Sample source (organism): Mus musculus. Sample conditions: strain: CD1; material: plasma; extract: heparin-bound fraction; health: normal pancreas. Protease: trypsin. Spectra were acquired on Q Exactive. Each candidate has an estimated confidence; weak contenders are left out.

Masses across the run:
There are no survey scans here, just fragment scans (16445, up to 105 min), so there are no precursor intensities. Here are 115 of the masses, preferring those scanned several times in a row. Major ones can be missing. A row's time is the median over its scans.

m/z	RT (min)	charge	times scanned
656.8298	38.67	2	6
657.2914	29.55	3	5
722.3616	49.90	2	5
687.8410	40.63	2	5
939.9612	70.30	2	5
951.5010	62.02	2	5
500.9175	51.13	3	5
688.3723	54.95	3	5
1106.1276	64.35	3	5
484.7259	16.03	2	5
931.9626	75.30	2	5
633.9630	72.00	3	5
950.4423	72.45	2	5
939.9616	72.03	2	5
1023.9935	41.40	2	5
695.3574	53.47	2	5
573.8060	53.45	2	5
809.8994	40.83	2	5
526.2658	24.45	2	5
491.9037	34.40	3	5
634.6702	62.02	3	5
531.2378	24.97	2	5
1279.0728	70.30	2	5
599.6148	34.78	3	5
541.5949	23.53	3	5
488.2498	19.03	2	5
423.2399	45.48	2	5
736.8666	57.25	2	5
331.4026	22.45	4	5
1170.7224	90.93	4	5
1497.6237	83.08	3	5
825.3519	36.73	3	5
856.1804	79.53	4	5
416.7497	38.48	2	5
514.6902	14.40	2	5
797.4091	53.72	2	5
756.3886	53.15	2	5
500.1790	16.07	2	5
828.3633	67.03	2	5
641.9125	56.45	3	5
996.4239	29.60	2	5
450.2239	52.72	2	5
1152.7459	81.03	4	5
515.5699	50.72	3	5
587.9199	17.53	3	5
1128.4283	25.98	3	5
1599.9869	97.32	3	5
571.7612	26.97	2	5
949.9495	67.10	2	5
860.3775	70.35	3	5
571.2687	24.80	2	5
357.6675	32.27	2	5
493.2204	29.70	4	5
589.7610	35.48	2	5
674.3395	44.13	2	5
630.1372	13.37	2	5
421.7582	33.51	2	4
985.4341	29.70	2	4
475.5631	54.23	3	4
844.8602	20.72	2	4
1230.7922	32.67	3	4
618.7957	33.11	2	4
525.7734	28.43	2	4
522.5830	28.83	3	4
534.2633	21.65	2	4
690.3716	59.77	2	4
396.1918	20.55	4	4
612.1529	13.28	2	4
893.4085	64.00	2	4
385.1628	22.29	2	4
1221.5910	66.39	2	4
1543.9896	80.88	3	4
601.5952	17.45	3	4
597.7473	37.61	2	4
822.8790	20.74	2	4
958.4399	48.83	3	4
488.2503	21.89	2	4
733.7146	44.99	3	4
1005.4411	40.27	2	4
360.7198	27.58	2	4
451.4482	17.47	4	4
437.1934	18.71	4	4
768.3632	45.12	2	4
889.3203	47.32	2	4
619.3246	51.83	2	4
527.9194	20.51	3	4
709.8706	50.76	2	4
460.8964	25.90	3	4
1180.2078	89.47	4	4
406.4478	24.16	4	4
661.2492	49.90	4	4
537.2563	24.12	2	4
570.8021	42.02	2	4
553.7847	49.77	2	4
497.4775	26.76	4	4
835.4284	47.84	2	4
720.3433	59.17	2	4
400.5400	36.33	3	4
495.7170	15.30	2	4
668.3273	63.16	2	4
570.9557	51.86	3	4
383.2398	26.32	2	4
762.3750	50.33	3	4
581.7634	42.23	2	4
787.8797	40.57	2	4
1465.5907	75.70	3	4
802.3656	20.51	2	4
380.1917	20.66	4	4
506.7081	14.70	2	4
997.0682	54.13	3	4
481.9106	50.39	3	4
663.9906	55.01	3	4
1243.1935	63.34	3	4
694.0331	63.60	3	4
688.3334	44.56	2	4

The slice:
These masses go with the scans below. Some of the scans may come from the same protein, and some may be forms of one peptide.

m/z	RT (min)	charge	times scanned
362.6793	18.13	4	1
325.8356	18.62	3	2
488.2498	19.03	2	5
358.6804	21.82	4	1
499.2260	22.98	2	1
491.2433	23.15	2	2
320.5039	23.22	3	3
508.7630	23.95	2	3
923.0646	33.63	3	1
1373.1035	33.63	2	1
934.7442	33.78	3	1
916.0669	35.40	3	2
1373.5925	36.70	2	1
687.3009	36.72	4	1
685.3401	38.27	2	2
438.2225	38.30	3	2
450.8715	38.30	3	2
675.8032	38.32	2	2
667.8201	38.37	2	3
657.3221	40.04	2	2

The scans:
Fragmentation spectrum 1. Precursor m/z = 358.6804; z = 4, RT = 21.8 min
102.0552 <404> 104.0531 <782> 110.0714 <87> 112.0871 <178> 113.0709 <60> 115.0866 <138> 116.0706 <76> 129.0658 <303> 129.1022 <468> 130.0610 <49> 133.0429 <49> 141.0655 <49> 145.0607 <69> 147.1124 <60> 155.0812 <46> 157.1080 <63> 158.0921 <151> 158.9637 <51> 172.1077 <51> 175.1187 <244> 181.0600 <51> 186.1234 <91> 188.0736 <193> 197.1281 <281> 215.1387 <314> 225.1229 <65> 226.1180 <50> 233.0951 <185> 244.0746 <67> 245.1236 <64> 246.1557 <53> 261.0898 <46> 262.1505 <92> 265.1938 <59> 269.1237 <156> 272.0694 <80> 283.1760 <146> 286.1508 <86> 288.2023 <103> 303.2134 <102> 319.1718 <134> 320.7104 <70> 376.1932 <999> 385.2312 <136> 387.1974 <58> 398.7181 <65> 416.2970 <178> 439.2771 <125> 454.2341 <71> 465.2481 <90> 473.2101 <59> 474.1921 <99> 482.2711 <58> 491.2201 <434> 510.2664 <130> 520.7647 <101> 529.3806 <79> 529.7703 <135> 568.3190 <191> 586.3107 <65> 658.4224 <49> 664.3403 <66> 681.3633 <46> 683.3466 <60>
Matched peaks: 175.12 is y1 +R | 262.15 is y2 +S | 319.17 is y3 +G | 376.19 is y4 +G | 491.22 is y5 +D | 226.12 is y7 3+ +GK | 387.20 is y8 2+ +P | 465.25 is y9 2+ +R | 529.77 is y10 2+ +E | 586.31 is y11 2+ +L | 261.09 is b2 +ME | 157.11 is y1-H2O | 158.09 is y1-NH3 | 245.12 is y2-NH3 | 473.21 is y5-H2O | 474.19 is y5-NH3 | 520.76 is y10-H2O 2+ | 233.10 is a2 | 145.06 is GS internal | 155.08 is PG internal | 186.12 is GK internal | 283.18 is PGK internal | 286.15 is ER internal | 439.28 is RPGK internal | 102.06 is E immonium | 104.05 is M immonium | 112.09 is R-NH3 immonium
Top hit: MELERPGKDGGSR
Assignment confidence: very strong, 99%
Source protein: Fibrinogen alpha chain (Fga, E9PV24)

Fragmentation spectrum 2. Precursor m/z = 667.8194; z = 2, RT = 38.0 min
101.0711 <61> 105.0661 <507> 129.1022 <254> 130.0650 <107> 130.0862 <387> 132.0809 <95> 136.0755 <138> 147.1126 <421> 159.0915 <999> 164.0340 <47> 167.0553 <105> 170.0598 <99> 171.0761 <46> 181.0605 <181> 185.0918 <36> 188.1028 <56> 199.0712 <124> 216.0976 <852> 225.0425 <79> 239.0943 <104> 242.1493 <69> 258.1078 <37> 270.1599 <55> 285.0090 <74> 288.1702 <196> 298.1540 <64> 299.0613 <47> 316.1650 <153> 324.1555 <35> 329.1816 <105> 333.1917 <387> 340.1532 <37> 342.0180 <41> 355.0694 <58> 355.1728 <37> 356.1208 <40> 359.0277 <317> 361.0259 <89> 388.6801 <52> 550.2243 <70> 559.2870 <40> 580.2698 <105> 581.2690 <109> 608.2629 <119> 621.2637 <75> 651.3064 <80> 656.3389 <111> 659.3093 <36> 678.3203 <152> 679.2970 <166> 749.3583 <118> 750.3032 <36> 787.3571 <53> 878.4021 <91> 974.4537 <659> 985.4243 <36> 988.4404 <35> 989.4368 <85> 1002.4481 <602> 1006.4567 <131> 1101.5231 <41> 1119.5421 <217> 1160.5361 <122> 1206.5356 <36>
Matched peaks: 147.11 is y1 +K | 333.19 is y2 +W | 559.29 is y4 +PE | 656.34 is y5 +P | 878.40 is y7 +E(+21.98)A | 1006.46 is y8 +Q | 1119.54 is y9 +L | 216.10 is b2 +SQ | 329.18 is b3 +L | 608.26 is b5 +QE(+21.98) | 679.30 is b6 +A | 1002.45 is b9 +PPE | 129.10 is y1-H2O | 130.09 is y1-NH3 | 316.17 is y2-NH3 | 988.44 is y8-H2O | 989.44 is y8-NH3 | 1101.52 is y9-H2O | 199.07 is b2-NH3 | 985.42 is b9-NH3 | 188.10 is a2 | 580.27 is a5 | 651.31 is a6 | 974.45 is a9 | 659.31 is precursor-NH3 2+ | 242.15 is QL internal | 324.16 is PPE internal | 101.07 is Q immonium | 159.09 is W immonium
Top hit: SQLQEAPPEWK plus a sodium ion in place of a proton (+21.982 Da), site not determined
Assignment confidence: strong, 90%
Source protein: Fibrinogen alpha chain (Fga, E9PV24)

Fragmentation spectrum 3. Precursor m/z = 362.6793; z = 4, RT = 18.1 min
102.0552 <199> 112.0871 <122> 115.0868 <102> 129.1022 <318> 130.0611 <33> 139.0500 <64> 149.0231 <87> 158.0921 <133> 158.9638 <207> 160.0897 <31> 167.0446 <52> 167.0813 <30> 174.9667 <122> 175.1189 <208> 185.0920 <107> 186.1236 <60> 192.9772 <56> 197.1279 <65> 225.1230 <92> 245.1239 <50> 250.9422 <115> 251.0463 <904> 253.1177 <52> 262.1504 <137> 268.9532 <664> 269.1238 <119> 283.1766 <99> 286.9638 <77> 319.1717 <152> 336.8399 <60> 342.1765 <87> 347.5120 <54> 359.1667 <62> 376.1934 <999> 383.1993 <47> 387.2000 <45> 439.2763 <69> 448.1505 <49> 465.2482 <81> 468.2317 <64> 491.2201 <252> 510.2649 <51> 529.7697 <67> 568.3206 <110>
Against scan 1, this peptide measures about 16.00 Da heavier. Shared peaks include that scan's y1, y2, y3, y4, y5, y8 2+, y9 2+ and y10 2+.
Matched peaks: 175.12 is y1 +R | 262.15 is y2 +S | 319.17 is y3 +G | 160.09 is y3 2+ | 376.19 is y4 +G | 491.22 is y5 +D | 387.20 is y8 2+ +PGK | 465.25 is y9 2+ +R | 529.77 is y10 2+ +E | 158.09 is y1-NH3 | 245.12 is y2-NH3 | 359.17 is y4-NH3 | 283.18 is PGK internal | 439.28 is RPGK internal | 102.06 is E immonium | 112.09 is R-NH3 immonium
Top hit: M(+15.99)ELERPGKDGGSR
Assignment confidence: very strong, 99%
Source protein: Fibrinogen alpha chain (Fga, E9PV24)

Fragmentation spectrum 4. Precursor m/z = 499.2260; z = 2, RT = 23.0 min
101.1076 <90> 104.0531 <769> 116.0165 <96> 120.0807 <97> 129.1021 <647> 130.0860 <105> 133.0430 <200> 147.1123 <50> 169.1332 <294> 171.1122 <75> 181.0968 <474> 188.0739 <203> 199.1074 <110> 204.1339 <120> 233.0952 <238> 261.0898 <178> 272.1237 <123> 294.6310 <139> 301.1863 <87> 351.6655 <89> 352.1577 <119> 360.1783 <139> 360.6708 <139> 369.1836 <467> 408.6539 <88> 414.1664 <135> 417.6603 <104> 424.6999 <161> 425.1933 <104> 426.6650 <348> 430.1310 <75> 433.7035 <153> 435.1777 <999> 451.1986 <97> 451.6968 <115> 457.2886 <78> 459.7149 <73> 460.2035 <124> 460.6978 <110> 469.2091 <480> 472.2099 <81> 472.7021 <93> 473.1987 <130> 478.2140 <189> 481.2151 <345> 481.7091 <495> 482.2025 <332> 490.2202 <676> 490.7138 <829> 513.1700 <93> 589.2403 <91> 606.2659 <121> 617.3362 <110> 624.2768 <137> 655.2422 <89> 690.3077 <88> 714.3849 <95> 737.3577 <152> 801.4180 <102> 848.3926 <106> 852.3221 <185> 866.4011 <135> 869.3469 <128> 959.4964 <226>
Matched peaks: 147.11 is y1 +K | 204.13 is y2 +G | 301.19 is y3 +P | 457.29 is y4 +R | 624.28 is y5 +E(+37.95) | 737.36 is y6 +L | 369.18 is y6 2+ | 866.40 is y7 +E | 433.70 is y7 2+ | 261.09 is b2 +ME | 129.10 is y1-H2O | 130.09 is y1-NH3 | 606.27 is y5-H2O | 360.18 is y6-H2O 2+ | 360.67 is y6-NH3 2+ | 848.39 is y7-H2O | 424.70 is y7-H2O 2+ | 425.19 is y7-NH3 2+ | 417.66 is b7-NH3 2+ | 233.10 is a2 | 490.22 is precursor-H2O 2+ | 490.71 is precursor-NH3 2+ | 101.11 is K immonium | 104.05 is M immonium
Top hit: MELERPGK with a calcium ion in place of two protons (+37.947 Da) (unlocalised)
Assignment confidence: strong, 90%
Source protein: Fibrinogen alpha chain (Fga, E9PV24)

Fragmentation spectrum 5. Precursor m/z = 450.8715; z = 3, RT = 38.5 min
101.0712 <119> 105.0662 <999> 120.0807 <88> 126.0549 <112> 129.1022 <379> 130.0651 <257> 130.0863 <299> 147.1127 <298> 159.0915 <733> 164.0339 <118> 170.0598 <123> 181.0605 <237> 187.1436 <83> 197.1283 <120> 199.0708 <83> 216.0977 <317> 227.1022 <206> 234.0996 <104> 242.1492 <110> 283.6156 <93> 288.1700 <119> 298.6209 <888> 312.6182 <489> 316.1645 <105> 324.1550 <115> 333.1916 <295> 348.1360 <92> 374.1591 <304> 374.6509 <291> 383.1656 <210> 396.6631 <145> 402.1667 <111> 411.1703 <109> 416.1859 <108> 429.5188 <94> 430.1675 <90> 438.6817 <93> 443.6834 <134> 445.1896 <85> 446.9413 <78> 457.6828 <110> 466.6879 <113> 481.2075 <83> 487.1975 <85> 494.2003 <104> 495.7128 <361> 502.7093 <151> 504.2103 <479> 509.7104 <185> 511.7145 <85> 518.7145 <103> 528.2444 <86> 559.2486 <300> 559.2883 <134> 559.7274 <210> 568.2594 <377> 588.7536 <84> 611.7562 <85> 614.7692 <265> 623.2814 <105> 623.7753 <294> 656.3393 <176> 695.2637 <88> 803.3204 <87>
Relative to scan 2, this peptide measures about 15.97 Da heavier. The peaks in common include scan 2's b2, y1, y2, y4 and y5. Shifted by that mass: scan 2's b6 to 695.26.
Matched peaks: 147.11 is y1 +K | 333.19 is y2 +W | 559.29 is y4 +PE | 656.34 is y5 +P | 511.71 is y8 2+ +QE(+37.95)A | 568.26 is y9 2+ +L | 216.10 is b2 +SQ | 695.26 is b6 | 129.10 is y1-H2O | 130.09 is y1-NH3 | 316.16 is y2-NH3 | 438.68 is y7-H2O 2+ | 502.71 is y8-H2O 2+ | 559.25 is y9-H2O 2+ | 623.28 is y10-H2O 2+ | 623.78 is y10-NH3 2+ | 199.07 is b2-NH3 | 324.16 is PPE internal | 101.07 is Q immonium | 159.09 is W immonium
Top hit: SQLQEAPPEWK + a calcium ion in place of two protons (+37.947 Da) (site open)
Assignment confidence: strong, 90%
Source protein: Fibrinogen alpha chain (Fga, E9PV24)

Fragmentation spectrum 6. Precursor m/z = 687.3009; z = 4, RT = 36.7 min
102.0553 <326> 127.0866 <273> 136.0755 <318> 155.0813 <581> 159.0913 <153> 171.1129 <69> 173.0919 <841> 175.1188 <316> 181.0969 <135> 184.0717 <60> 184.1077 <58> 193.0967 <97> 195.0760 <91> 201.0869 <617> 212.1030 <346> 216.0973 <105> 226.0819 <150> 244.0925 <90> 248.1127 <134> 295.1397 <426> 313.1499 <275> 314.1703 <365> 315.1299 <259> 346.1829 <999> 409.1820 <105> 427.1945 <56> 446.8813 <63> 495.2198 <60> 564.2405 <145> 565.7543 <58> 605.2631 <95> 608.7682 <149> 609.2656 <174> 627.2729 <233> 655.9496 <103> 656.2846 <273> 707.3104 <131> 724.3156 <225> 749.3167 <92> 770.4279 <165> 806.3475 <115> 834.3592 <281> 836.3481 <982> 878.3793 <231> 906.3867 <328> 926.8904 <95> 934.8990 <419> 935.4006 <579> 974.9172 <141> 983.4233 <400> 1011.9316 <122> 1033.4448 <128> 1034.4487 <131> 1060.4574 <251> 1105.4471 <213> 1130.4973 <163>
Matched peaks: 175.12 is y1 +R | 346.18 is y3 +GN | 605.26 is y6 +GSD | 749.32 is y8 +GS | 836.35 is y9 +S | 1105.45 is y12 +PGN(+0.98) | 834.36 is y16 2+ | 906.39 is y18 2+ +GS | 934.90 is y19 2+ +G | 983.42 is y20 2+ +P | 655.95 is y20 3+ | 1011.93 is y21 2+ +G | 1060.46 is y22 2+ +P | 707.31 is y22 3+ | 608.77 is y25 4+ +PTN | 201.09 is b2 +AE | 315.13 is b3 +N | 627.27 is b6 +PTN | 974.92 is y20-NH3 2+ | 495.22 is b5-H2O | 609.27 is b6-H2O | 173.09 is a2 | 127.09 is PG-CO internal | 155.08 is PG internal | 184.11 is NP-CO internal | 212.10 is NP internal | 216.10 is TN internal | 226.08 is EN-H2O internal | 244.09 is EN internal | 295.14 is NPT-H2O internal | 313.15 is NPT internal | 427.19 is NPTN internal | 102.06 is E immonium | 136.08 is Y immonium | 159.09 is W immonium | 935.40 is y19 2+ isotope
Top hit: AENPTNPGPGGSGYWRPGN(+0.98)SGSGSDGNR
Assignment confidence: strong, 95%
Source protein: Fibrinogen alpha chain (Fga, E9PV24)

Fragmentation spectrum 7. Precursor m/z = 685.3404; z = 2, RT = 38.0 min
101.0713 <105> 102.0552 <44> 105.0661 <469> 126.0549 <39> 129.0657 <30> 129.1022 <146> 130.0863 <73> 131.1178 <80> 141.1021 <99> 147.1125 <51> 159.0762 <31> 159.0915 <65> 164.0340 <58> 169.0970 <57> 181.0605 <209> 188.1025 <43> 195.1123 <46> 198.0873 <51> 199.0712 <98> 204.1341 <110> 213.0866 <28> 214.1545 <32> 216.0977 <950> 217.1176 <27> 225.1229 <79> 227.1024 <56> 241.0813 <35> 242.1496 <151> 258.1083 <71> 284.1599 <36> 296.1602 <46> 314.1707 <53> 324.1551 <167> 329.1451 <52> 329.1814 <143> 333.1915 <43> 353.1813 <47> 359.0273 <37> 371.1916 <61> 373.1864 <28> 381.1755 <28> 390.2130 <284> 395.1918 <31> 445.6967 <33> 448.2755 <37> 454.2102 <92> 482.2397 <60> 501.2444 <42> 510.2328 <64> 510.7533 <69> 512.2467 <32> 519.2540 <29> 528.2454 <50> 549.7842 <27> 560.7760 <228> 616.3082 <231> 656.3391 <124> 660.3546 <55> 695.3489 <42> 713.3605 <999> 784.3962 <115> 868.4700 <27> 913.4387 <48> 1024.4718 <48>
Relative to scan 5, this peptide measures about 19.07 Da heavier. Shared peaks include that scan's b2, y1 and y2.
Matched peaks: 147.11 is y1 +K | 333.19 is y2 +W | 519.25 is y3 +E(+57.02) | 616.31 is y4 +P | 713.36 is y5 +P | 784.40 is y6 +A | 913.44 is y7 +E | 216.10 is b2 +SQ | 329.18 is b3 +L | 129.10 is y1-H2O | 130.09 is y1-NH3 | 501.24 is y3-H2O | 695.35 is y5-H2O | 1024.47 is y8-NH3 | 512.25 is y8-H2O 2+ | 198.09 is b2-H2O | 199.07 is b2-NH3 | 188.10 is a2 | 141.10 is AP-CO internal | 169.10 is AP internal | 195.11 is PP internal | 214.15 is QL-CO internal | 242.15 is QL internal | 258.11 is QE internal | 329.15 is QEA internal | 353.18 is LQE-H2O internal | 371.19 is LQE internal | 381.18 is PPE(+57.02) internal | 395.19 is EAPP internal | 101.07 is Q immonium | 102.06 is E immonium | 159.09 is W immonium
Top hit: SQLQEAPPE(+57.02)WK
Assignment confidence: weak, 60%
Not ruled out: none of these [weak, 40%]
Source protein: Fibrinogen alpha chain (Fga, E9PV24), if the peptide is right

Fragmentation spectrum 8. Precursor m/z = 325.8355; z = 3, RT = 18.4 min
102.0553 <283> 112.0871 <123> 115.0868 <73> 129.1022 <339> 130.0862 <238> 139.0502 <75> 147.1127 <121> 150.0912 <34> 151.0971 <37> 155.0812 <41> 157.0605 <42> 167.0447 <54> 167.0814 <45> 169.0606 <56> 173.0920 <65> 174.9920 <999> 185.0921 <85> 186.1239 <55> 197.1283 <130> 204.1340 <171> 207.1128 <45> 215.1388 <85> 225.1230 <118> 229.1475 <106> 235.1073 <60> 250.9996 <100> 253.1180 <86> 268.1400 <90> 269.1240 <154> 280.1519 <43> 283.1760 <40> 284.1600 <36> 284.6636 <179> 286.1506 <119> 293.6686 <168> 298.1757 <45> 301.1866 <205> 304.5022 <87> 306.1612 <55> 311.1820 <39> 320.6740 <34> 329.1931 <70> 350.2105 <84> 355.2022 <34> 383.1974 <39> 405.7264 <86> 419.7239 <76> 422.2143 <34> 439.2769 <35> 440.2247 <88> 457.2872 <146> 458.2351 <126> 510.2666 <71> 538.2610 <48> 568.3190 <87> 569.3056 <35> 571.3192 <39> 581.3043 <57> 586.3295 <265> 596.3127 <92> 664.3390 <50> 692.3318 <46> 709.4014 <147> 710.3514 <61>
Compared with scan 3, this peptide measures about 472.20 Da lighter. Shifted by that mass, divided by the ion's charge: scan 3's y8 2+ to 151.10 (y3 2+ here), y9 2+ to 229.15 (y4 2+ here), y10 2+ to 293.67 (y5 2+ here).
Matched peaks: 147.11 is y1 +K | 204.13 is y2 +G | 301.19 is y3 +P | 151.10 is y3 2+ | 457.29 is y4 +R | 229.15 is y4 2+ | 586.33 is y5 +E | 293.67 is y5 2+ | 350.21 is y6 2+ +L | 129.10 is y1-H2O | 130.09 is y1-NH3 | 186.12 is y2-H2O | 283.18 is y3-H2O | 284.16 is y3-NH3 | 439.28 is y4-H2O | 568.32 is y5-H2O | 569.31 is y5-NH3 | 284.66 is y5-H2O 2+ | 405.73 is y7-H2O 2+ | 304.50 is precursor-CH4SO 3+ | 311.18 is RPG internal | 440.22 is ERPG internal | 102.06 is E immonium | 112.09 is R-NH3 immonium
Top hit: M(+15.99)ELERPGK
Assignment confidence: very strong, 99%
Source protein: Fibrinogen alpha chain (Fga, E9PV24)

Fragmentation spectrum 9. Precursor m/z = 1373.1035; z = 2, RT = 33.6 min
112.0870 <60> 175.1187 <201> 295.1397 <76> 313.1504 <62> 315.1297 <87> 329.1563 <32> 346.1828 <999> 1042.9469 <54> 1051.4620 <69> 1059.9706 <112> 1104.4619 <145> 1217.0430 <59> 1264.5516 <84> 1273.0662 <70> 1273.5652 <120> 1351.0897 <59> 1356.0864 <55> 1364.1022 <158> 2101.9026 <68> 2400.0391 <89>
Against scan 6, the neutral mass is about 0.98 Da lighter. Recurring here: scan 6's b3, y1 and y3. Moved by the same mass, divided by the ion's charge: scan 6's y12 to 1104.46, y22 2+ to 1059.97.
Matched peaks: 175.12 is y1 +R | 346.18 is y3 +GN | 1104.46 is y12 | 1059.97 is y22 2+ | 1273.07 is y26 2+ | 315.13 is b3 +AEN | 2400.04 is b25 | 329.16 is y3-NH3 | 2101.90 is y22-NH3 | 1051.46 is y22-NH3 2+ | 1264.55 is y26-NH3 2+ | 1364.10 is precursor-H2O 2+ | 295.14 is NPT-H2O internal | 313.15 is NPT internal | 112.09 is R-NH3 immonium | 1273.57 is y26 2+ isotope
Top hit: AENPTNPGPGGSGYWRPGNSGSGSDGNR
Assignment confidence: weak, 60%
Not ruled out: none of these [weak, 40%]
Source protein: Fibrinogen alpha chain (Fga, E9PV24), if the peptide is right

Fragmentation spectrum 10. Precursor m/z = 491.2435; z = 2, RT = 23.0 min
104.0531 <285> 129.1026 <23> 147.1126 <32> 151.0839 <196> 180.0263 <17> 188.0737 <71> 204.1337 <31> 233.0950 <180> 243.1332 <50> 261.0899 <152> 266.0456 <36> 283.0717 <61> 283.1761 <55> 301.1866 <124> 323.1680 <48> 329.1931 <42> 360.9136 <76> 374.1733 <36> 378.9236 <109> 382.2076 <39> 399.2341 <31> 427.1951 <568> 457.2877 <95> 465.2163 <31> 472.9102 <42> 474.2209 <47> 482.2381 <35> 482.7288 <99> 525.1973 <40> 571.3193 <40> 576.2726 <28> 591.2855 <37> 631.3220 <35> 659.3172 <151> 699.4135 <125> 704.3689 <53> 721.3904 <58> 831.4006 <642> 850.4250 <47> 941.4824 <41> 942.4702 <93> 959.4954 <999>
Relative to scan 8, the neutral mass is about 5.99 Da heavier. The peaks in common include that scan's y1, y2, y3 and y4.
Matched peaks: 147.11 is y1 +K | 204.13 is y2 +G | 301.19 is y3 +P | 457.29 is y4 +R | 721.39 is y6 +LE(+21.98) | 261.09 is b2 +ME | 374.17 is b3 +L | 525.20 is b4 +E(+21.98) | 129.10 is y1-H2O | 283.18 is y3-H2O | 591.29 is y5-NH3 | 704.37 is y6-NH3 | 233.10 is a2 | 482.24 is precursor-H2O 2+ | 482.73 is precursor-NH3 2+ | 104.05 is M immonium
Top hit: MELERPGK with a sodium ion in place of a proton (+21.982 Da); the site is not settled
Assignment confidence: strong, 90%
Source protein: Fibrinogen alpha chain (Fga, E9PV24)

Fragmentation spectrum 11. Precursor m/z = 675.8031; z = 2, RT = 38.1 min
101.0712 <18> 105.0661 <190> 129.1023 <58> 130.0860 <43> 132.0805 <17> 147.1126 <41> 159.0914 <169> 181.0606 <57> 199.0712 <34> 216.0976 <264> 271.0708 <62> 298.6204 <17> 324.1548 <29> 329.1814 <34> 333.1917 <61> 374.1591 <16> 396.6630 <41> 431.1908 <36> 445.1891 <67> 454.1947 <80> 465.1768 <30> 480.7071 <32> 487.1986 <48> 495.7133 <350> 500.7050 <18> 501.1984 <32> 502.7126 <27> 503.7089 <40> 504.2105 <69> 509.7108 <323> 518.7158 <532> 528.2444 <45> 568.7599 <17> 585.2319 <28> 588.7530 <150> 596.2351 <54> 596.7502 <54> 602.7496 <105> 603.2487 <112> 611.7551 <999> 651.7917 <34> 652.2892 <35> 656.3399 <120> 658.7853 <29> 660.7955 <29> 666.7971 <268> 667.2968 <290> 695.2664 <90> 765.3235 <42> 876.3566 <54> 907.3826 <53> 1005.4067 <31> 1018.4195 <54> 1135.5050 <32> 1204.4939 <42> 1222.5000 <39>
Same neutral mass as scan 5, in a different charge state and at about the same time. Shared peaks include that scan's b2, b6, y1, y2 and y5.
Matched peaks: 147.11 is y1 +K | 333.19 is y2 +W | 656.34 is y5 +PPE | 1135.51 is y9 | 216.10 is b2 +SQ | 329.18 is b3 +L | 695.27 is b6 +QE(+37.95)A | 1018.42 is b9 +PPE | 1204.49 is b10 +W | 129.10 is y1-H2O | 130.09 is y1-NH3 | 876.36 is y7-H2O | 1005.41 is y8-NH3 | 502.71 is y8-H2O 2+ | 199.07 is b2-NH3 | 666.80 is precursor-H2O 2+ | 324.15 is PPE internal | 101.07 is Q immonium | 159.09 is W immonium | 667.30 is precursor-H2O 2+ isotope
Top hit: SQLQEAPPEWK + a calcium ion in place of two protons (+37.947 Da) (site open)
Assignment confidence: strong, 90%
Source protein: Fibrinogen alpha chain (Fga, E9PV24)

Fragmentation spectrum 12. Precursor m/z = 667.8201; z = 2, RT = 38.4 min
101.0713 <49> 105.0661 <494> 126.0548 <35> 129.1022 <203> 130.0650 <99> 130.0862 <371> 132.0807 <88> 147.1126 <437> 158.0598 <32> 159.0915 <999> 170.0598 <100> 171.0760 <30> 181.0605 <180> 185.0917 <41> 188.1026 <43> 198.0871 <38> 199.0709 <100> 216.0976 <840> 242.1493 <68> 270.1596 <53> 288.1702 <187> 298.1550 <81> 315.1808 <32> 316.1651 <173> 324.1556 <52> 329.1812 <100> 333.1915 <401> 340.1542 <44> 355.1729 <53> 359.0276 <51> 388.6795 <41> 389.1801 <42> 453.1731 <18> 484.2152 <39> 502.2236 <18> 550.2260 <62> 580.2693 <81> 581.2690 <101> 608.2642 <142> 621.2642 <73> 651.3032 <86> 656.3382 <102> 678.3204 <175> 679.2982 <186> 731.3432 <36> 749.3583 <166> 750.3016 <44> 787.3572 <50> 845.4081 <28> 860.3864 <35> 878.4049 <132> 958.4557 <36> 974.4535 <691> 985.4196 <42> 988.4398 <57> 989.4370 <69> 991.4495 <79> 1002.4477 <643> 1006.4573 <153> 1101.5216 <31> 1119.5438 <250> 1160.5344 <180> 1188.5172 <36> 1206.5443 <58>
The same precursor as scan 2 and at about the same time. A modification may sit on another residue here, which would move the fragments between the two sites. Recurring here: scan 2's b2, b3, b9, y1, y2, y7, y8 and y9.
Matched peaks: 147.11 is y1 +K | 333.19 is y2 +W | 484.22 is y3 +E(+21.98) | 581.27 is y4 +P | 678.32 is y5 +P | 749.36 is y6 +A | 878.40 is y7 +E | 1006.46 is y8 +Q | 1119.54 is y9 +L | 216.10 is b2 +SQ | 329.18 is b3 +L | 1002.45 is b9 | 1188.52 is b10 +W | 129.10 is y1-H2O | 130.09 is y1-NH3 | 315.18 is y2-H2O | 316.17 is y2-NH3 | 731.34 is y6-H2O | 860.39 is y7-H2O | 988.44 is y8-H2O | 989.44 is y8-NH3 | 1101.52 is y9-H2O | 198.09 is b2-H2O | 199.07 is b2-NH3 | 985.42 is b9-NH3 | 188.10 is a2 | 974.45 is a9 | 1160.53 is a10 | 242.15 is QL internal | 101.07 is Q immonium | 159.09 is W immonium
Top hit: SQLQEAPPEWK + a sodium ion in place of a proton (+21.982 Da) (site open)
Assignment confidence: strong, 90%
Source protein: Fibrinogen alpha chain (Fga, E9PV24)

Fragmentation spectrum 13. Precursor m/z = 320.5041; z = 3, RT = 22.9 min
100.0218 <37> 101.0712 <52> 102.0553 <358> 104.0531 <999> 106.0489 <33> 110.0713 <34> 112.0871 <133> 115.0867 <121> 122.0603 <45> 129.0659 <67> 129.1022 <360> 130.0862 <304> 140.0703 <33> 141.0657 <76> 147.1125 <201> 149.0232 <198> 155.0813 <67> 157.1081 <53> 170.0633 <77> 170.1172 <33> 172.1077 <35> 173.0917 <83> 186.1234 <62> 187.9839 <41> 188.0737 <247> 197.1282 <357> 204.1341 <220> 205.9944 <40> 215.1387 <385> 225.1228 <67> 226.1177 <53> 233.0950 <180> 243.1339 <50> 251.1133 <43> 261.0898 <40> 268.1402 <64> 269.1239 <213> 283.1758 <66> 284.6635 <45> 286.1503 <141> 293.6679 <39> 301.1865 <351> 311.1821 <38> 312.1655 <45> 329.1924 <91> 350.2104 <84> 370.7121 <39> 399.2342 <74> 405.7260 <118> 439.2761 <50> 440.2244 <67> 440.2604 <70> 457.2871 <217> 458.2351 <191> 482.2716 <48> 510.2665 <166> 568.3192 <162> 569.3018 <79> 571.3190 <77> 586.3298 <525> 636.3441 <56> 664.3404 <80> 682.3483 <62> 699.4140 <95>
Compared with scan 8, this peptide measures about 15.99 Da lighter. Recurring here: scan 8's y1, y2, y3, y4, y5, y5 2+ and y6 2+.
Matched peaks: 147.11 is y1 +K | 204.13 is y2 +G | 301.19 is y3 +P | 457.29 is y4 +R | 586.33 is y5 +E | 293.67 is y5 2+ | 699.41 is y6 +L | 350.21 is y6 2+ | 261.09 is b2 +ME | 129.10 is y1-H2O | 130.09 is y1-NH3 | 186.12 is y2-H2O | 283.18 is y3-H2O | 439.28 is y4-H2O | 440.26 is y4-NH3 | 568.32 is y5-H2O | 569.30 is y5-NH3 | 284.66 is y5-H2O 2+ | 405.73 is y7-H2O 2+ | 233.10 is a2 | 155.08 is PG internal | 215.14 is EL-CO internal | 225.12 is EL-H2O internal | 243.13 is EL internal | 268.14 is ER-H2O internal | 286.15 is ER internal | 311.18 is RPG internal | 399.23 is LER internal | 440.22 is ERPG internal | 102.06 is E immonium | 104.05 is M immonium | 112.09 is R-NH3 immonium
Top hit: MELERPGK
Assignment confidence: very strong, 99%
Source protein: Fibrinogen alpha chain (Fga, E9PV24)

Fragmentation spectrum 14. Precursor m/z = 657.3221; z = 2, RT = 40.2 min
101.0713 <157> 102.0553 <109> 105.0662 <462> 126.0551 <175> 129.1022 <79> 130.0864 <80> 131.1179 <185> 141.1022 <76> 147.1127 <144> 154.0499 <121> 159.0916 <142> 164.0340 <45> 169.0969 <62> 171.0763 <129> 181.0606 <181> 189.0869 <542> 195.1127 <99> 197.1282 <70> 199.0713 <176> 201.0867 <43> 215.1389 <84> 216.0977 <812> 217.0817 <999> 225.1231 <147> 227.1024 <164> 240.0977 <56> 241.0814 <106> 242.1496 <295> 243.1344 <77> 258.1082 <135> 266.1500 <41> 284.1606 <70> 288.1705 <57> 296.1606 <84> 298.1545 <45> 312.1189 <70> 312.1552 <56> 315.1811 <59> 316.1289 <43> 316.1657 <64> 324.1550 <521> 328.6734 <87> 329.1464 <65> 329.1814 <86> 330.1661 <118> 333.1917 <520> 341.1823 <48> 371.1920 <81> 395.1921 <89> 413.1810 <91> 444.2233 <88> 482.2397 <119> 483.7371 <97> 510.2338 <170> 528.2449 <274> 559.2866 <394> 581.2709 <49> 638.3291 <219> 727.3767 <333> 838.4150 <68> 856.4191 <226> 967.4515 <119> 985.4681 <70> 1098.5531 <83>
Against scan 2, this peptide measures about 20.99 Da lighter. Shared peaks include that scan's b2, b3, y1, y2 and y4. Moved by the same mass: scan 2's y8 to 985.47, y9 to 1098.55.
Matched peaks: 147.11 is y1 +K | 333.19 is y2 +W | 559.29 is y4 +PE | 328.67 is y5 2+ +P | 727.38 is y6 +A | 856.42 is y7 +E | 985.47 is y8 +Q(+0.98) | 1098.55 is y9 +L | 216.10 is b2 +SQ | 329.18 is b3 +L | 129.10 is y1-H2O | 130.09 is y1-NH3 | 315.18 is y2-H2O | 316.17 is y2-NH3 | 444.22 is y3-H2O | 638.33 is y5-H2O | 838.42 is y7-H2O | 967.45 is y8-H2O | 199.07 is b2-NH3 | 312.16 is b3-NH3 | 266.15 is APP internal | 324.16 is PPE internal | 371.19 is QLQ(+0.98) internal | 395.19 is EAPP internal | 413.18 is PEW internal | 510.23 is PPEW internal | 101.07 is Q immonium | 102.06 is E immonium | 159.09 is W immonium
Top hit: SQLQ(+0.98)EAPPEWK
Assignment confidence: strong, 95%
Source protein: Fibrinogen alpha chain (Fga, E9PV24)

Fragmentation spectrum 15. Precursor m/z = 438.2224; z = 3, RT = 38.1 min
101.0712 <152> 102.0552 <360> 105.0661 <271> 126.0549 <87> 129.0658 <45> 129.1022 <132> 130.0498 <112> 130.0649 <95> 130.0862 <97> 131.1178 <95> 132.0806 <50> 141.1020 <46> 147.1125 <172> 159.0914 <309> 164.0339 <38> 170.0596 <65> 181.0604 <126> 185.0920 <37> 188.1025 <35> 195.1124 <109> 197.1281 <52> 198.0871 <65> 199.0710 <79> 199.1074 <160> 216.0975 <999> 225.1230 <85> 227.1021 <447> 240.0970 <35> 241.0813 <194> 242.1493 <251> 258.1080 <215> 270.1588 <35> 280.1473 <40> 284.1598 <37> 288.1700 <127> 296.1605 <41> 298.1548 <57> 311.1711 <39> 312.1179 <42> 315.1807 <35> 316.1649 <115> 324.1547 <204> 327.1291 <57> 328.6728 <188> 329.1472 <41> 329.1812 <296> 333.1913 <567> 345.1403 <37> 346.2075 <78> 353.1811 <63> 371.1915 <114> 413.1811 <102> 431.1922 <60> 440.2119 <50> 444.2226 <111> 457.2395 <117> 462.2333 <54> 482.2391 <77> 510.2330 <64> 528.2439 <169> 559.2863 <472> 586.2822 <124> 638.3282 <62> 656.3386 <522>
Against scan 14, the neutral mass is about 0.98 Da lighter. Recurring here: that scan's b2, b3, y1, y2, y4 and y5 2+.
Matched peaks: 147.11 is y1 +K | 333.19 is y2 +W | 462.23 is y3 +E | 559.29 is y4 +P | 280.15 is y4 2+ | 656.34 is y5 +P | 328.67 is y5 2+ | 216.10 is b2 +SQ | 329.18 is b3 +L | 457.24 is b4 +Q | 586.28 is b5 +E | 129.10 is y1-H2O | 130.09 is y1-NH3 | 315.18 is y2-H2O | 316.16 is y2-NH3 | 444.22 is y3-H2O | 638.33 is y5-H2O | 198.09 is b2-H2O | 199.07 is b2-NH3 | 311.17 is b3-H2O | 440.21 is b4-NH3 | 188.10 is a2 | 195.11 is PP internal | 199.11 is PE-CO internal | 227.10 is PE internal | 240.10 is QE-H2O internal | 242.15 is QL internal | 258.11 is QE internal | 324.15 is PPE internal | 329.15 is QEA internal | 353.18 is LQE-H2O internal | 371.19 is LQE internal | 413.18 is PEW internal | 510.23 is PPEW internal | 101.07 is Q immonium | 102.06 is E immonium | 159.09 is W immonium
Top hit: SQLQEAPPEWK
Assignment confidence: very strong, 99%
Source protein: Fibrinogen alpha chain (Fga, E9PV24)

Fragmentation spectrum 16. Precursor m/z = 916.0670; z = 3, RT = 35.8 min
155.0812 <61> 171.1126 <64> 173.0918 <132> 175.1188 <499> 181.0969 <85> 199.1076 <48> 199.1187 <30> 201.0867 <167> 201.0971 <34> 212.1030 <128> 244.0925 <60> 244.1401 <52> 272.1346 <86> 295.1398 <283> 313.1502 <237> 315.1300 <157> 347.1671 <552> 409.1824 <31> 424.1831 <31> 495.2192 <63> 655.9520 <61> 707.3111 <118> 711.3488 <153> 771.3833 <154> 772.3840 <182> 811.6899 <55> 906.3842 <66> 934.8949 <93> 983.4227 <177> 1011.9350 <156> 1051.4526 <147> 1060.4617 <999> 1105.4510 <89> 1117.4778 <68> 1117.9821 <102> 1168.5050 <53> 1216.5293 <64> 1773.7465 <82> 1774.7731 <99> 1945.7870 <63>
Same neutral mass as scan 6, at another charge. A modification may sit on another residue here, which would move the fragments between the two sites. Recurring here: that scan's b3, y1, y12, y18 2+, y19 2+, y20 2+, y21 2+ and y22 2+.
Matched peaks: 175.12 is y1 +R | 347.17 is y3 +GN(+0.98) | 1105.45 is y12 | 906.38 is y18 2+ | 934.89 is y19 2+ +G | 983.42 is y20 2+ +P | 1011.94 is y21 2+ +G | 1060.46 is y22 2+ +P | 1117.48 is y23 2+ +N | 1216.53 is y25 2+ +PT | 201.09 is b2 +AE | 315.13 is b3 +N | 272.13 is y2-H2O | 1051.45 is y22-H2O 2+ | 495.22 is b5-H2O | 173.09 is a2 | 155.08 is PG internal | 171.11 is PT-CO internal | 181.10 is PT-H2O internal | 199.11 is PT internal | 212.10 is NP internal | 244.09 is EN internal | 295.14 is NPT-H2O internal | 313.15 is NPT internal | 1117.98 is y23 2+ isotope
Top hit: AENPTNPGPGGSGYWRPGNSGSGSDGN(+0.98)R
Assignment confidence: strong, 90%
Source protein: Fibrinogen alpha chain (Fga, E9PV24)

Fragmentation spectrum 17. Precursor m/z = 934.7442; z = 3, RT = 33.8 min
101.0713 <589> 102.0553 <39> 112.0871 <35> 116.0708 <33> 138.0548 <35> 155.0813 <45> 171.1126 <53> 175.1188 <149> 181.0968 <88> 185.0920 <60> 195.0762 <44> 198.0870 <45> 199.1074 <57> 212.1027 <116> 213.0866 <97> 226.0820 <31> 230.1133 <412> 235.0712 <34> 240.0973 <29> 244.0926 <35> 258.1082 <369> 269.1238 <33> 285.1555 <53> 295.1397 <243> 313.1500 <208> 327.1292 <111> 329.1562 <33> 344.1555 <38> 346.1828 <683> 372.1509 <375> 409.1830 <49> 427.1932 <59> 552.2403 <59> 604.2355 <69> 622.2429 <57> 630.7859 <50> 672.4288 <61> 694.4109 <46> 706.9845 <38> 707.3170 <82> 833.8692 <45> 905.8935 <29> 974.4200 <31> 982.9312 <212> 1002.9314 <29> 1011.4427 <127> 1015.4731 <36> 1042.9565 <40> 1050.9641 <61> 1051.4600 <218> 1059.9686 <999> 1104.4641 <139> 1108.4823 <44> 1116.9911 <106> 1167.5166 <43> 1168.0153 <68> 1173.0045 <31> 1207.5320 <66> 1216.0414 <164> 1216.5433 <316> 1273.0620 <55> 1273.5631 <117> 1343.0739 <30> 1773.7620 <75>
Matched peaks: 175.12 is y1 +R | 346.18 is y3 +GN | 1104.46 is y12 | 630.79 is y13 2+ +R | 833.87 is y16 2+ +GYW | 905.89 is y18 2+ +GS | 982.93 is y20 2+ +PG | 1011.44 is y21 2+ +G | 1059.97 is y22 2+ +P | 1116.99 is y23 2+ +N | 1167.52 is y24 2+ +T | 1216.04 is y25 2+ +P | 1273.06 is y26 2+ +N | 258.11 is b2 +(+57.02)-AE | 372.15 is b3 +N | 329.16 is y3-NH3 | 1002.93 is y21-NH3 2+ | 1050.96 is y22-H2O 2+ | 1051.46 is y22-NH3 2+ | 1108.48 is y23-NH3 2+ | 1207.53 is y25-NH3 2+ | 240.10 is b2-H2O | 552.24 is b5-H2O | 101.07 is a1 | 230.11 is a2 | 344.16 is a3 | 155.08 is PG internal | 171.11 is PT-CO internal | 181.10 is PT-H2O internal | 199.11 is PT internal | 212.10 is NP internal | 226.08 is EN-H2O internal | 244.09 is EN internal | 269.12 is NPG internal | 295.14 is NPT-H2O internal | 313.15 is NPT internal | 427.19 is NPTN internal | 102.06 is E immonium | 112.09 is R-NH3 immonium | 1168.02 is y24 2+ isotope | 1216.54 is y25 2+ isotope | 1273.56 is y26 2+ isotope
Top hit: (+57.02)-AENPTNPGPGGSGYWRPGNSGSGSDGNR
Assignment confidence: very weak, 30%
Not ruled out: AE(+57.02)NPTNPGPGGSGYWRPGNSGSGSDGNR [very weak, 10%]; none of these [weak, 60%]
Source protein: Fibrinogen alpha chain (Fga, E9PV24), if the peptide is right

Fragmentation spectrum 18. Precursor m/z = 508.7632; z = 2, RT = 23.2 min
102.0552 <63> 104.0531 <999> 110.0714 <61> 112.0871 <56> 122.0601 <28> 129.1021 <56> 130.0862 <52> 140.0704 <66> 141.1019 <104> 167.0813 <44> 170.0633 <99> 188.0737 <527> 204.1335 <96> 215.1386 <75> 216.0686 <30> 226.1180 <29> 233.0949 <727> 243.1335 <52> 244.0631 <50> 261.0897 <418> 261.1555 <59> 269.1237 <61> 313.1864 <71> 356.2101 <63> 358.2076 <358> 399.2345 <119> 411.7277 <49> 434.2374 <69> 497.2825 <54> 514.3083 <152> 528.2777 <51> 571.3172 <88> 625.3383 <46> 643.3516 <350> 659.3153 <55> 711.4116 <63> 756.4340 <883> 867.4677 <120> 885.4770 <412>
Matched peaks: no ion series assigned
Top hit: no confident match

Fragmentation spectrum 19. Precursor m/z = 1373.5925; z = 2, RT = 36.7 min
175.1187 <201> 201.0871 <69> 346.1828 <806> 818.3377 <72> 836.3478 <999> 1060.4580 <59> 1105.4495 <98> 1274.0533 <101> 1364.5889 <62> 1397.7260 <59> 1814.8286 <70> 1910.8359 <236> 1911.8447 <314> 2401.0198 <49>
The same neutral mass as scan 6, in a different charge state and at about the same time. Shared peaks include scan 6's b2, y1, y3, y9, y12 and y22 2+.
Matched peaks: 175.12 is y1 +R | 346.18 is y3 +GN | 836.35 is y9 | 1105.45 is y12 +PGN(+0.98) | 1060.46 is y22 2+ | 201.09 is b2 +AE | 1910.84 is b19 | 2401.02 is b25 | 818.34 is y9-H2O | 1364.59 is precursor-H2O 2+ | 1911.84 is b19 isotope
Top hit: AENPTNPGPGGSGYWRPGN(+0.98)SGSGSDGNR
Assignment confidence: weak, 60%
Not ruled out: none of these [weak, 40%]
Source protein: Fibrinogen alpha chain (Fga, E9PV24), if the peptide is right

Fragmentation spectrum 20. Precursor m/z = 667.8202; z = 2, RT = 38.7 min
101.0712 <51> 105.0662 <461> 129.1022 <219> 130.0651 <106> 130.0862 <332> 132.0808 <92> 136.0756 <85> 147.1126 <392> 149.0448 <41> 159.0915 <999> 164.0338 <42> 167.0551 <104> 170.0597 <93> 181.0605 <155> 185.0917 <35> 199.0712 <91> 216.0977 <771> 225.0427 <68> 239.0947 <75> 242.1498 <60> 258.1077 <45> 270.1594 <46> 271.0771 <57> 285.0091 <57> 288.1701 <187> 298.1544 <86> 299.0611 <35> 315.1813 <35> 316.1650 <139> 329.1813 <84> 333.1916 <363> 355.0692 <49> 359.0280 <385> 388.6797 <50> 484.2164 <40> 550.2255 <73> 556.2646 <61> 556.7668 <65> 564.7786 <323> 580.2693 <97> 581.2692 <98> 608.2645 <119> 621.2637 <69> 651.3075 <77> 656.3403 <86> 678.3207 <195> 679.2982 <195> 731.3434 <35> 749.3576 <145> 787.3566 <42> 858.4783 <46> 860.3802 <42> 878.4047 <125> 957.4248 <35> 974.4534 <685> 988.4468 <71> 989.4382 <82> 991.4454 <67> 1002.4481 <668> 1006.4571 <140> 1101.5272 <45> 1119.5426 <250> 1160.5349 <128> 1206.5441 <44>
Same precursor as scan 12 and at about the same time. A modification may sit on another residue here, which would move the fragments between the two sites. Recurring here: that scan's b2, b3, b9, y1, y2, y7, y8 and y9.
Matched peaks: 147.11 is y1 +K | 333.19 is y2 +W | 656.34 is y5 +PPE | 878.40 is y7 +E(+21.98)A | 1006.46 is y8 +Q | 1119.54 is y9 +L | 216.10 is b2 +SQ | 329.18 is b3 +L | 608.26 is b5 +QE(+21.98) | 679.30 is b6 +A | 1002.45 is b9 +PPE | 129.10 is y1-H2O | 130.09 is y1-NH3 | 315.18 is y2-H2O | 316.17 is y2-NH3 | 988.45 is y8-H2O | 989.44 is y8-NH3 | 1101.53 is y9-H2O | 199.07 is b2-NH3 | 580.27 is a5 | 651.31 is a6 | 974.45 is a9 | 242.15 is QL internal | 101.07 is Q immonium | 159.09 is W immonium
Top hit: SQLQEAPPEWK with a sodium ion in place of a proton (+21.982 Da) (unlocalised)
Assignment confidence: strong, 90%
Source protein: Fibrinogen alpha chain (Fga, E9PV24)

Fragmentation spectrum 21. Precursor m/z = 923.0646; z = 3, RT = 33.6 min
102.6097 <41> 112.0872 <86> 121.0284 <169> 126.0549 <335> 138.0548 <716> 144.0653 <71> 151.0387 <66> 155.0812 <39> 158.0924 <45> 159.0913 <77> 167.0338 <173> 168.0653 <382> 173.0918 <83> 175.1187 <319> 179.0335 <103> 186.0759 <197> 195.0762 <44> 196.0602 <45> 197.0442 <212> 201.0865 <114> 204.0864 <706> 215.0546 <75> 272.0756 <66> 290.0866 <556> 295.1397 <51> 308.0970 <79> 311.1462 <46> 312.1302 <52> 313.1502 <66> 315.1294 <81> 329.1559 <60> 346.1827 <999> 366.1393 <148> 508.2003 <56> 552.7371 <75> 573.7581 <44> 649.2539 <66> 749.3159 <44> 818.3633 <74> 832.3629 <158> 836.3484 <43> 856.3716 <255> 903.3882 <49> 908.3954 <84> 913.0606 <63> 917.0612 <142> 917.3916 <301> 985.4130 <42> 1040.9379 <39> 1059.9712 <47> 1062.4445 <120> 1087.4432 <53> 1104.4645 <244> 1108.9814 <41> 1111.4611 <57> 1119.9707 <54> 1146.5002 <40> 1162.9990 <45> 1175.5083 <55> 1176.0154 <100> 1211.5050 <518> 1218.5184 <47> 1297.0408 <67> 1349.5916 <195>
Matched peaks: no ion series assigned
Top hit: no peptide assigned

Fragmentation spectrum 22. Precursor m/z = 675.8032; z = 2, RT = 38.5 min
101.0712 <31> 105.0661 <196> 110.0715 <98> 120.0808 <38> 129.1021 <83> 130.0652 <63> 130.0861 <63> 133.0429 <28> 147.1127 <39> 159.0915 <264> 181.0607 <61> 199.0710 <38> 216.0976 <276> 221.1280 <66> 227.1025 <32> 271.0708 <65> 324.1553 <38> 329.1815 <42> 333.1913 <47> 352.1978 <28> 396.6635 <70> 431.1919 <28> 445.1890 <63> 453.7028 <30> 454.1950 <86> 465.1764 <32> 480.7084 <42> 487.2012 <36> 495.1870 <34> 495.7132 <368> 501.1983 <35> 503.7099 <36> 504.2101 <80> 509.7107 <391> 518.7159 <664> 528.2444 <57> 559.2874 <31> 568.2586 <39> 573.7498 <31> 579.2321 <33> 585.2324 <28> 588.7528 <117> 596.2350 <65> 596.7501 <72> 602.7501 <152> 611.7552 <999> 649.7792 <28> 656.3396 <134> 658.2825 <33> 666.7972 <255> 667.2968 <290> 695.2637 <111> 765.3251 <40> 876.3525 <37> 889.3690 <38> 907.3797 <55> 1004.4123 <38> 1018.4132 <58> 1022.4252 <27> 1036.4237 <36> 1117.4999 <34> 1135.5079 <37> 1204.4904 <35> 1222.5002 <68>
The same precursor as scan 11 and at about the same time. Shared peaks include that scan's b3, b6, b9, b10, y1, y2, y5 and y9.
Matched peaks: 147.11 is y1 +K | 333.19 is y2 +W | 559.29 is y4 +PE | 656.34 is y5 +P | 1022.43 is y8 +QE(+37.95)A | 1135.51 is y9 +L | 568.26 is y9 2+ | 216.10 is b2 +SQ | 329.18 is b3 +L | 695.26 is b6 +QE(+37.95)A | 889.37 is b8 +PP | 1018.41 is b9 +E | 1204.49 is b10 +W | 129.10 is y1-H2O | 130.09 is y1-NH3 | 876.35 is y7-H2O | 1004.41 is y8-H2O | 1117.50 is y9-H2O | 199.07 is b2-NH3 | 666.80 is precursor-H2O 2+ | 324.16 is PPE internal | 101.07 is Q immonium | 159.09 is W immonium | 667.30 is precursor-H2O 2+ isotope
Top hit: SQLQEAPPEWK with a calcium ion in place of two protons (+37.947 Da) (unlocalised)
Assignment confidence: strong, 90%
Source protein: Fibrinogen alpha chain (Fga, E9PV24)

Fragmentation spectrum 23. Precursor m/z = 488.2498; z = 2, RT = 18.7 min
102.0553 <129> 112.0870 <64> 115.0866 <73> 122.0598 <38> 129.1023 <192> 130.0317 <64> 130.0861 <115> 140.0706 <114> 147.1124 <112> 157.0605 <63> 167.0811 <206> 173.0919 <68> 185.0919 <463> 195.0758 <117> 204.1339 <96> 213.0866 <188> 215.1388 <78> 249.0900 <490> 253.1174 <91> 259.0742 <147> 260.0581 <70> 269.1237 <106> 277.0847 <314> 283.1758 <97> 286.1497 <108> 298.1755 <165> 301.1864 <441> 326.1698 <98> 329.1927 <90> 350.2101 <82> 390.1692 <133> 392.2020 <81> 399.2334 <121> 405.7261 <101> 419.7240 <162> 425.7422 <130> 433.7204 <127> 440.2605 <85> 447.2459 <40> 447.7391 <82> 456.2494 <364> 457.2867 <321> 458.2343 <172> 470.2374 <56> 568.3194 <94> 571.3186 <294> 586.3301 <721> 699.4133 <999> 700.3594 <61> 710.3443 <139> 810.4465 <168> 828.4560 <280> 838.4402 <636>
The same neutral mass as scan 8, in a different charge state and at about the same time. The peaks in common include scan 8's y1, y2, y3, y4, y5 and y6 2+.
Matched peaks: 147.11 is y1 +K | 204.13 is y2 +G | 301.19 is y3 +P | 457.29 is y4 +R | 586.33 is y5 +E | 699.41 is y6 +L | 350.21 is y6 2+ | 828.46 is y7 +E | 277.08 is b2 +M(+15.99)E | 390.17 is b3 +L | 129.10 is y1-H2O | 130.09 is y1-NH3 | 283.18 is y3-H2O | 440.26 is y4-NH3 | 568.32 is y5-H2O | 810.45 is y7-H2O | 405.73 is y7-H2O 2+ | 213.09 is b2-CH4SO | 259.07 is b2-H2O | 326.17 is b3-CH4SO | 249.09 is a2 | 456.25 is precursor-CH4SO 2+ | 286.15 is ER internal | 399.23 is LER internal | 102.06 is E immonium | 112.09 is R-NH3 immonium
Top hit: M(+15.99)ELERPGK
Assignment confidence: very strong, 99%
Source protein: Fibrinogen alpha chain (Fga, E9PV24)

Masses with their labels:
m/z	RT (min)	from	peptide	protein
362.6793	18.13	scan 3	M(+15.99)ELERPGKDGGSR	Fga
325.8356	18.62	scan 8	M(+15.99)ELERPGK	Fga
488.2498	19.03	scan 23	M(+15.99)ELERPGK	Fga
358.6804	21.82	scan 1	MELERPGKDGGSR	Fga
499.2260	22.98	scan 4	MELERPGK and a calcium ion in place of two protons (+37.947 Da), position not fixed by the fragments	Fga
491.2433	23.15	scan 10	MELERPGK with a sodium ion in place of a proton (+21.982 Da); the site is not settled	Fga
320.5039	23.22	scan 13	MELERPGK	Fga
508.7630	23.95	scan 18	unknown	-
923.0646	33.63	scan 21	unknown	-
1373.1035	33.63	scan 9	AENPTNPGPGGSGYWRPGNSGSGSDGNR (uncertain)	Fga, if the peptide is right
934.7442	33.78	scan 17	(+57.02)-AENPTNPGPGGSGYWRPGNSGSGSDGNR (only a guess)	Fga, if the peptide is right
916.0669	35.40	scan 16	AENPTNPGPGGSGYWRPGNSGSGSDGN(+0.98)R	Fga
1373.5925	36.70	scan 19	AENPTNPGPGGSGYWRPGN(+0.98)SGSGSDGNR (uncertain)	Fga, if the peptide is right
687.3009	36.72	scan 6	AENPTNPGPGGSGYWRPGN(+0.98)SGSGSDGNR	Fga
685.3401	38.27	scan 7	SQLQEAPPE(+57.02)WK (uncertain)	Fga, if the peptide is right
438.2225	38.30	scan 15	SQLQEAPPEWK	Fga
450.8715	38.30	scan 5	SQLQEAPPEWK plus a calcium ion in place of two protons (+37.947 Da), site not determined	Fga
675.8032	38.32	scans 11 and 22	SQLQEAPPEWK plus a calcium ion in place of two protons (+37.947 Da), site not determined	Fga
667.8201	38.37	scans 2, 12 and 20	SQLQEAPPEWK with a sodium ion in place of a proton (+21.982 Da) (unlocalised)	Fga
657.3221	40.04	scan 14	SQLQ(+0.98)EAPPEWK	Fga

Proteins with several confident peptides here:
- Scans 1, 2, 3, 4, 5, 6, 8, 10, 11, 12, 13, 14, 15, 16, 20, 22 and 23: 4 peptides of Fibrinogen alpha chain (Fga, E9PV24). These scans cover residues 240-250, 260-272 and 296-323 of its 789 residues. Scans 7, 9, 17 and 19 may belong here too.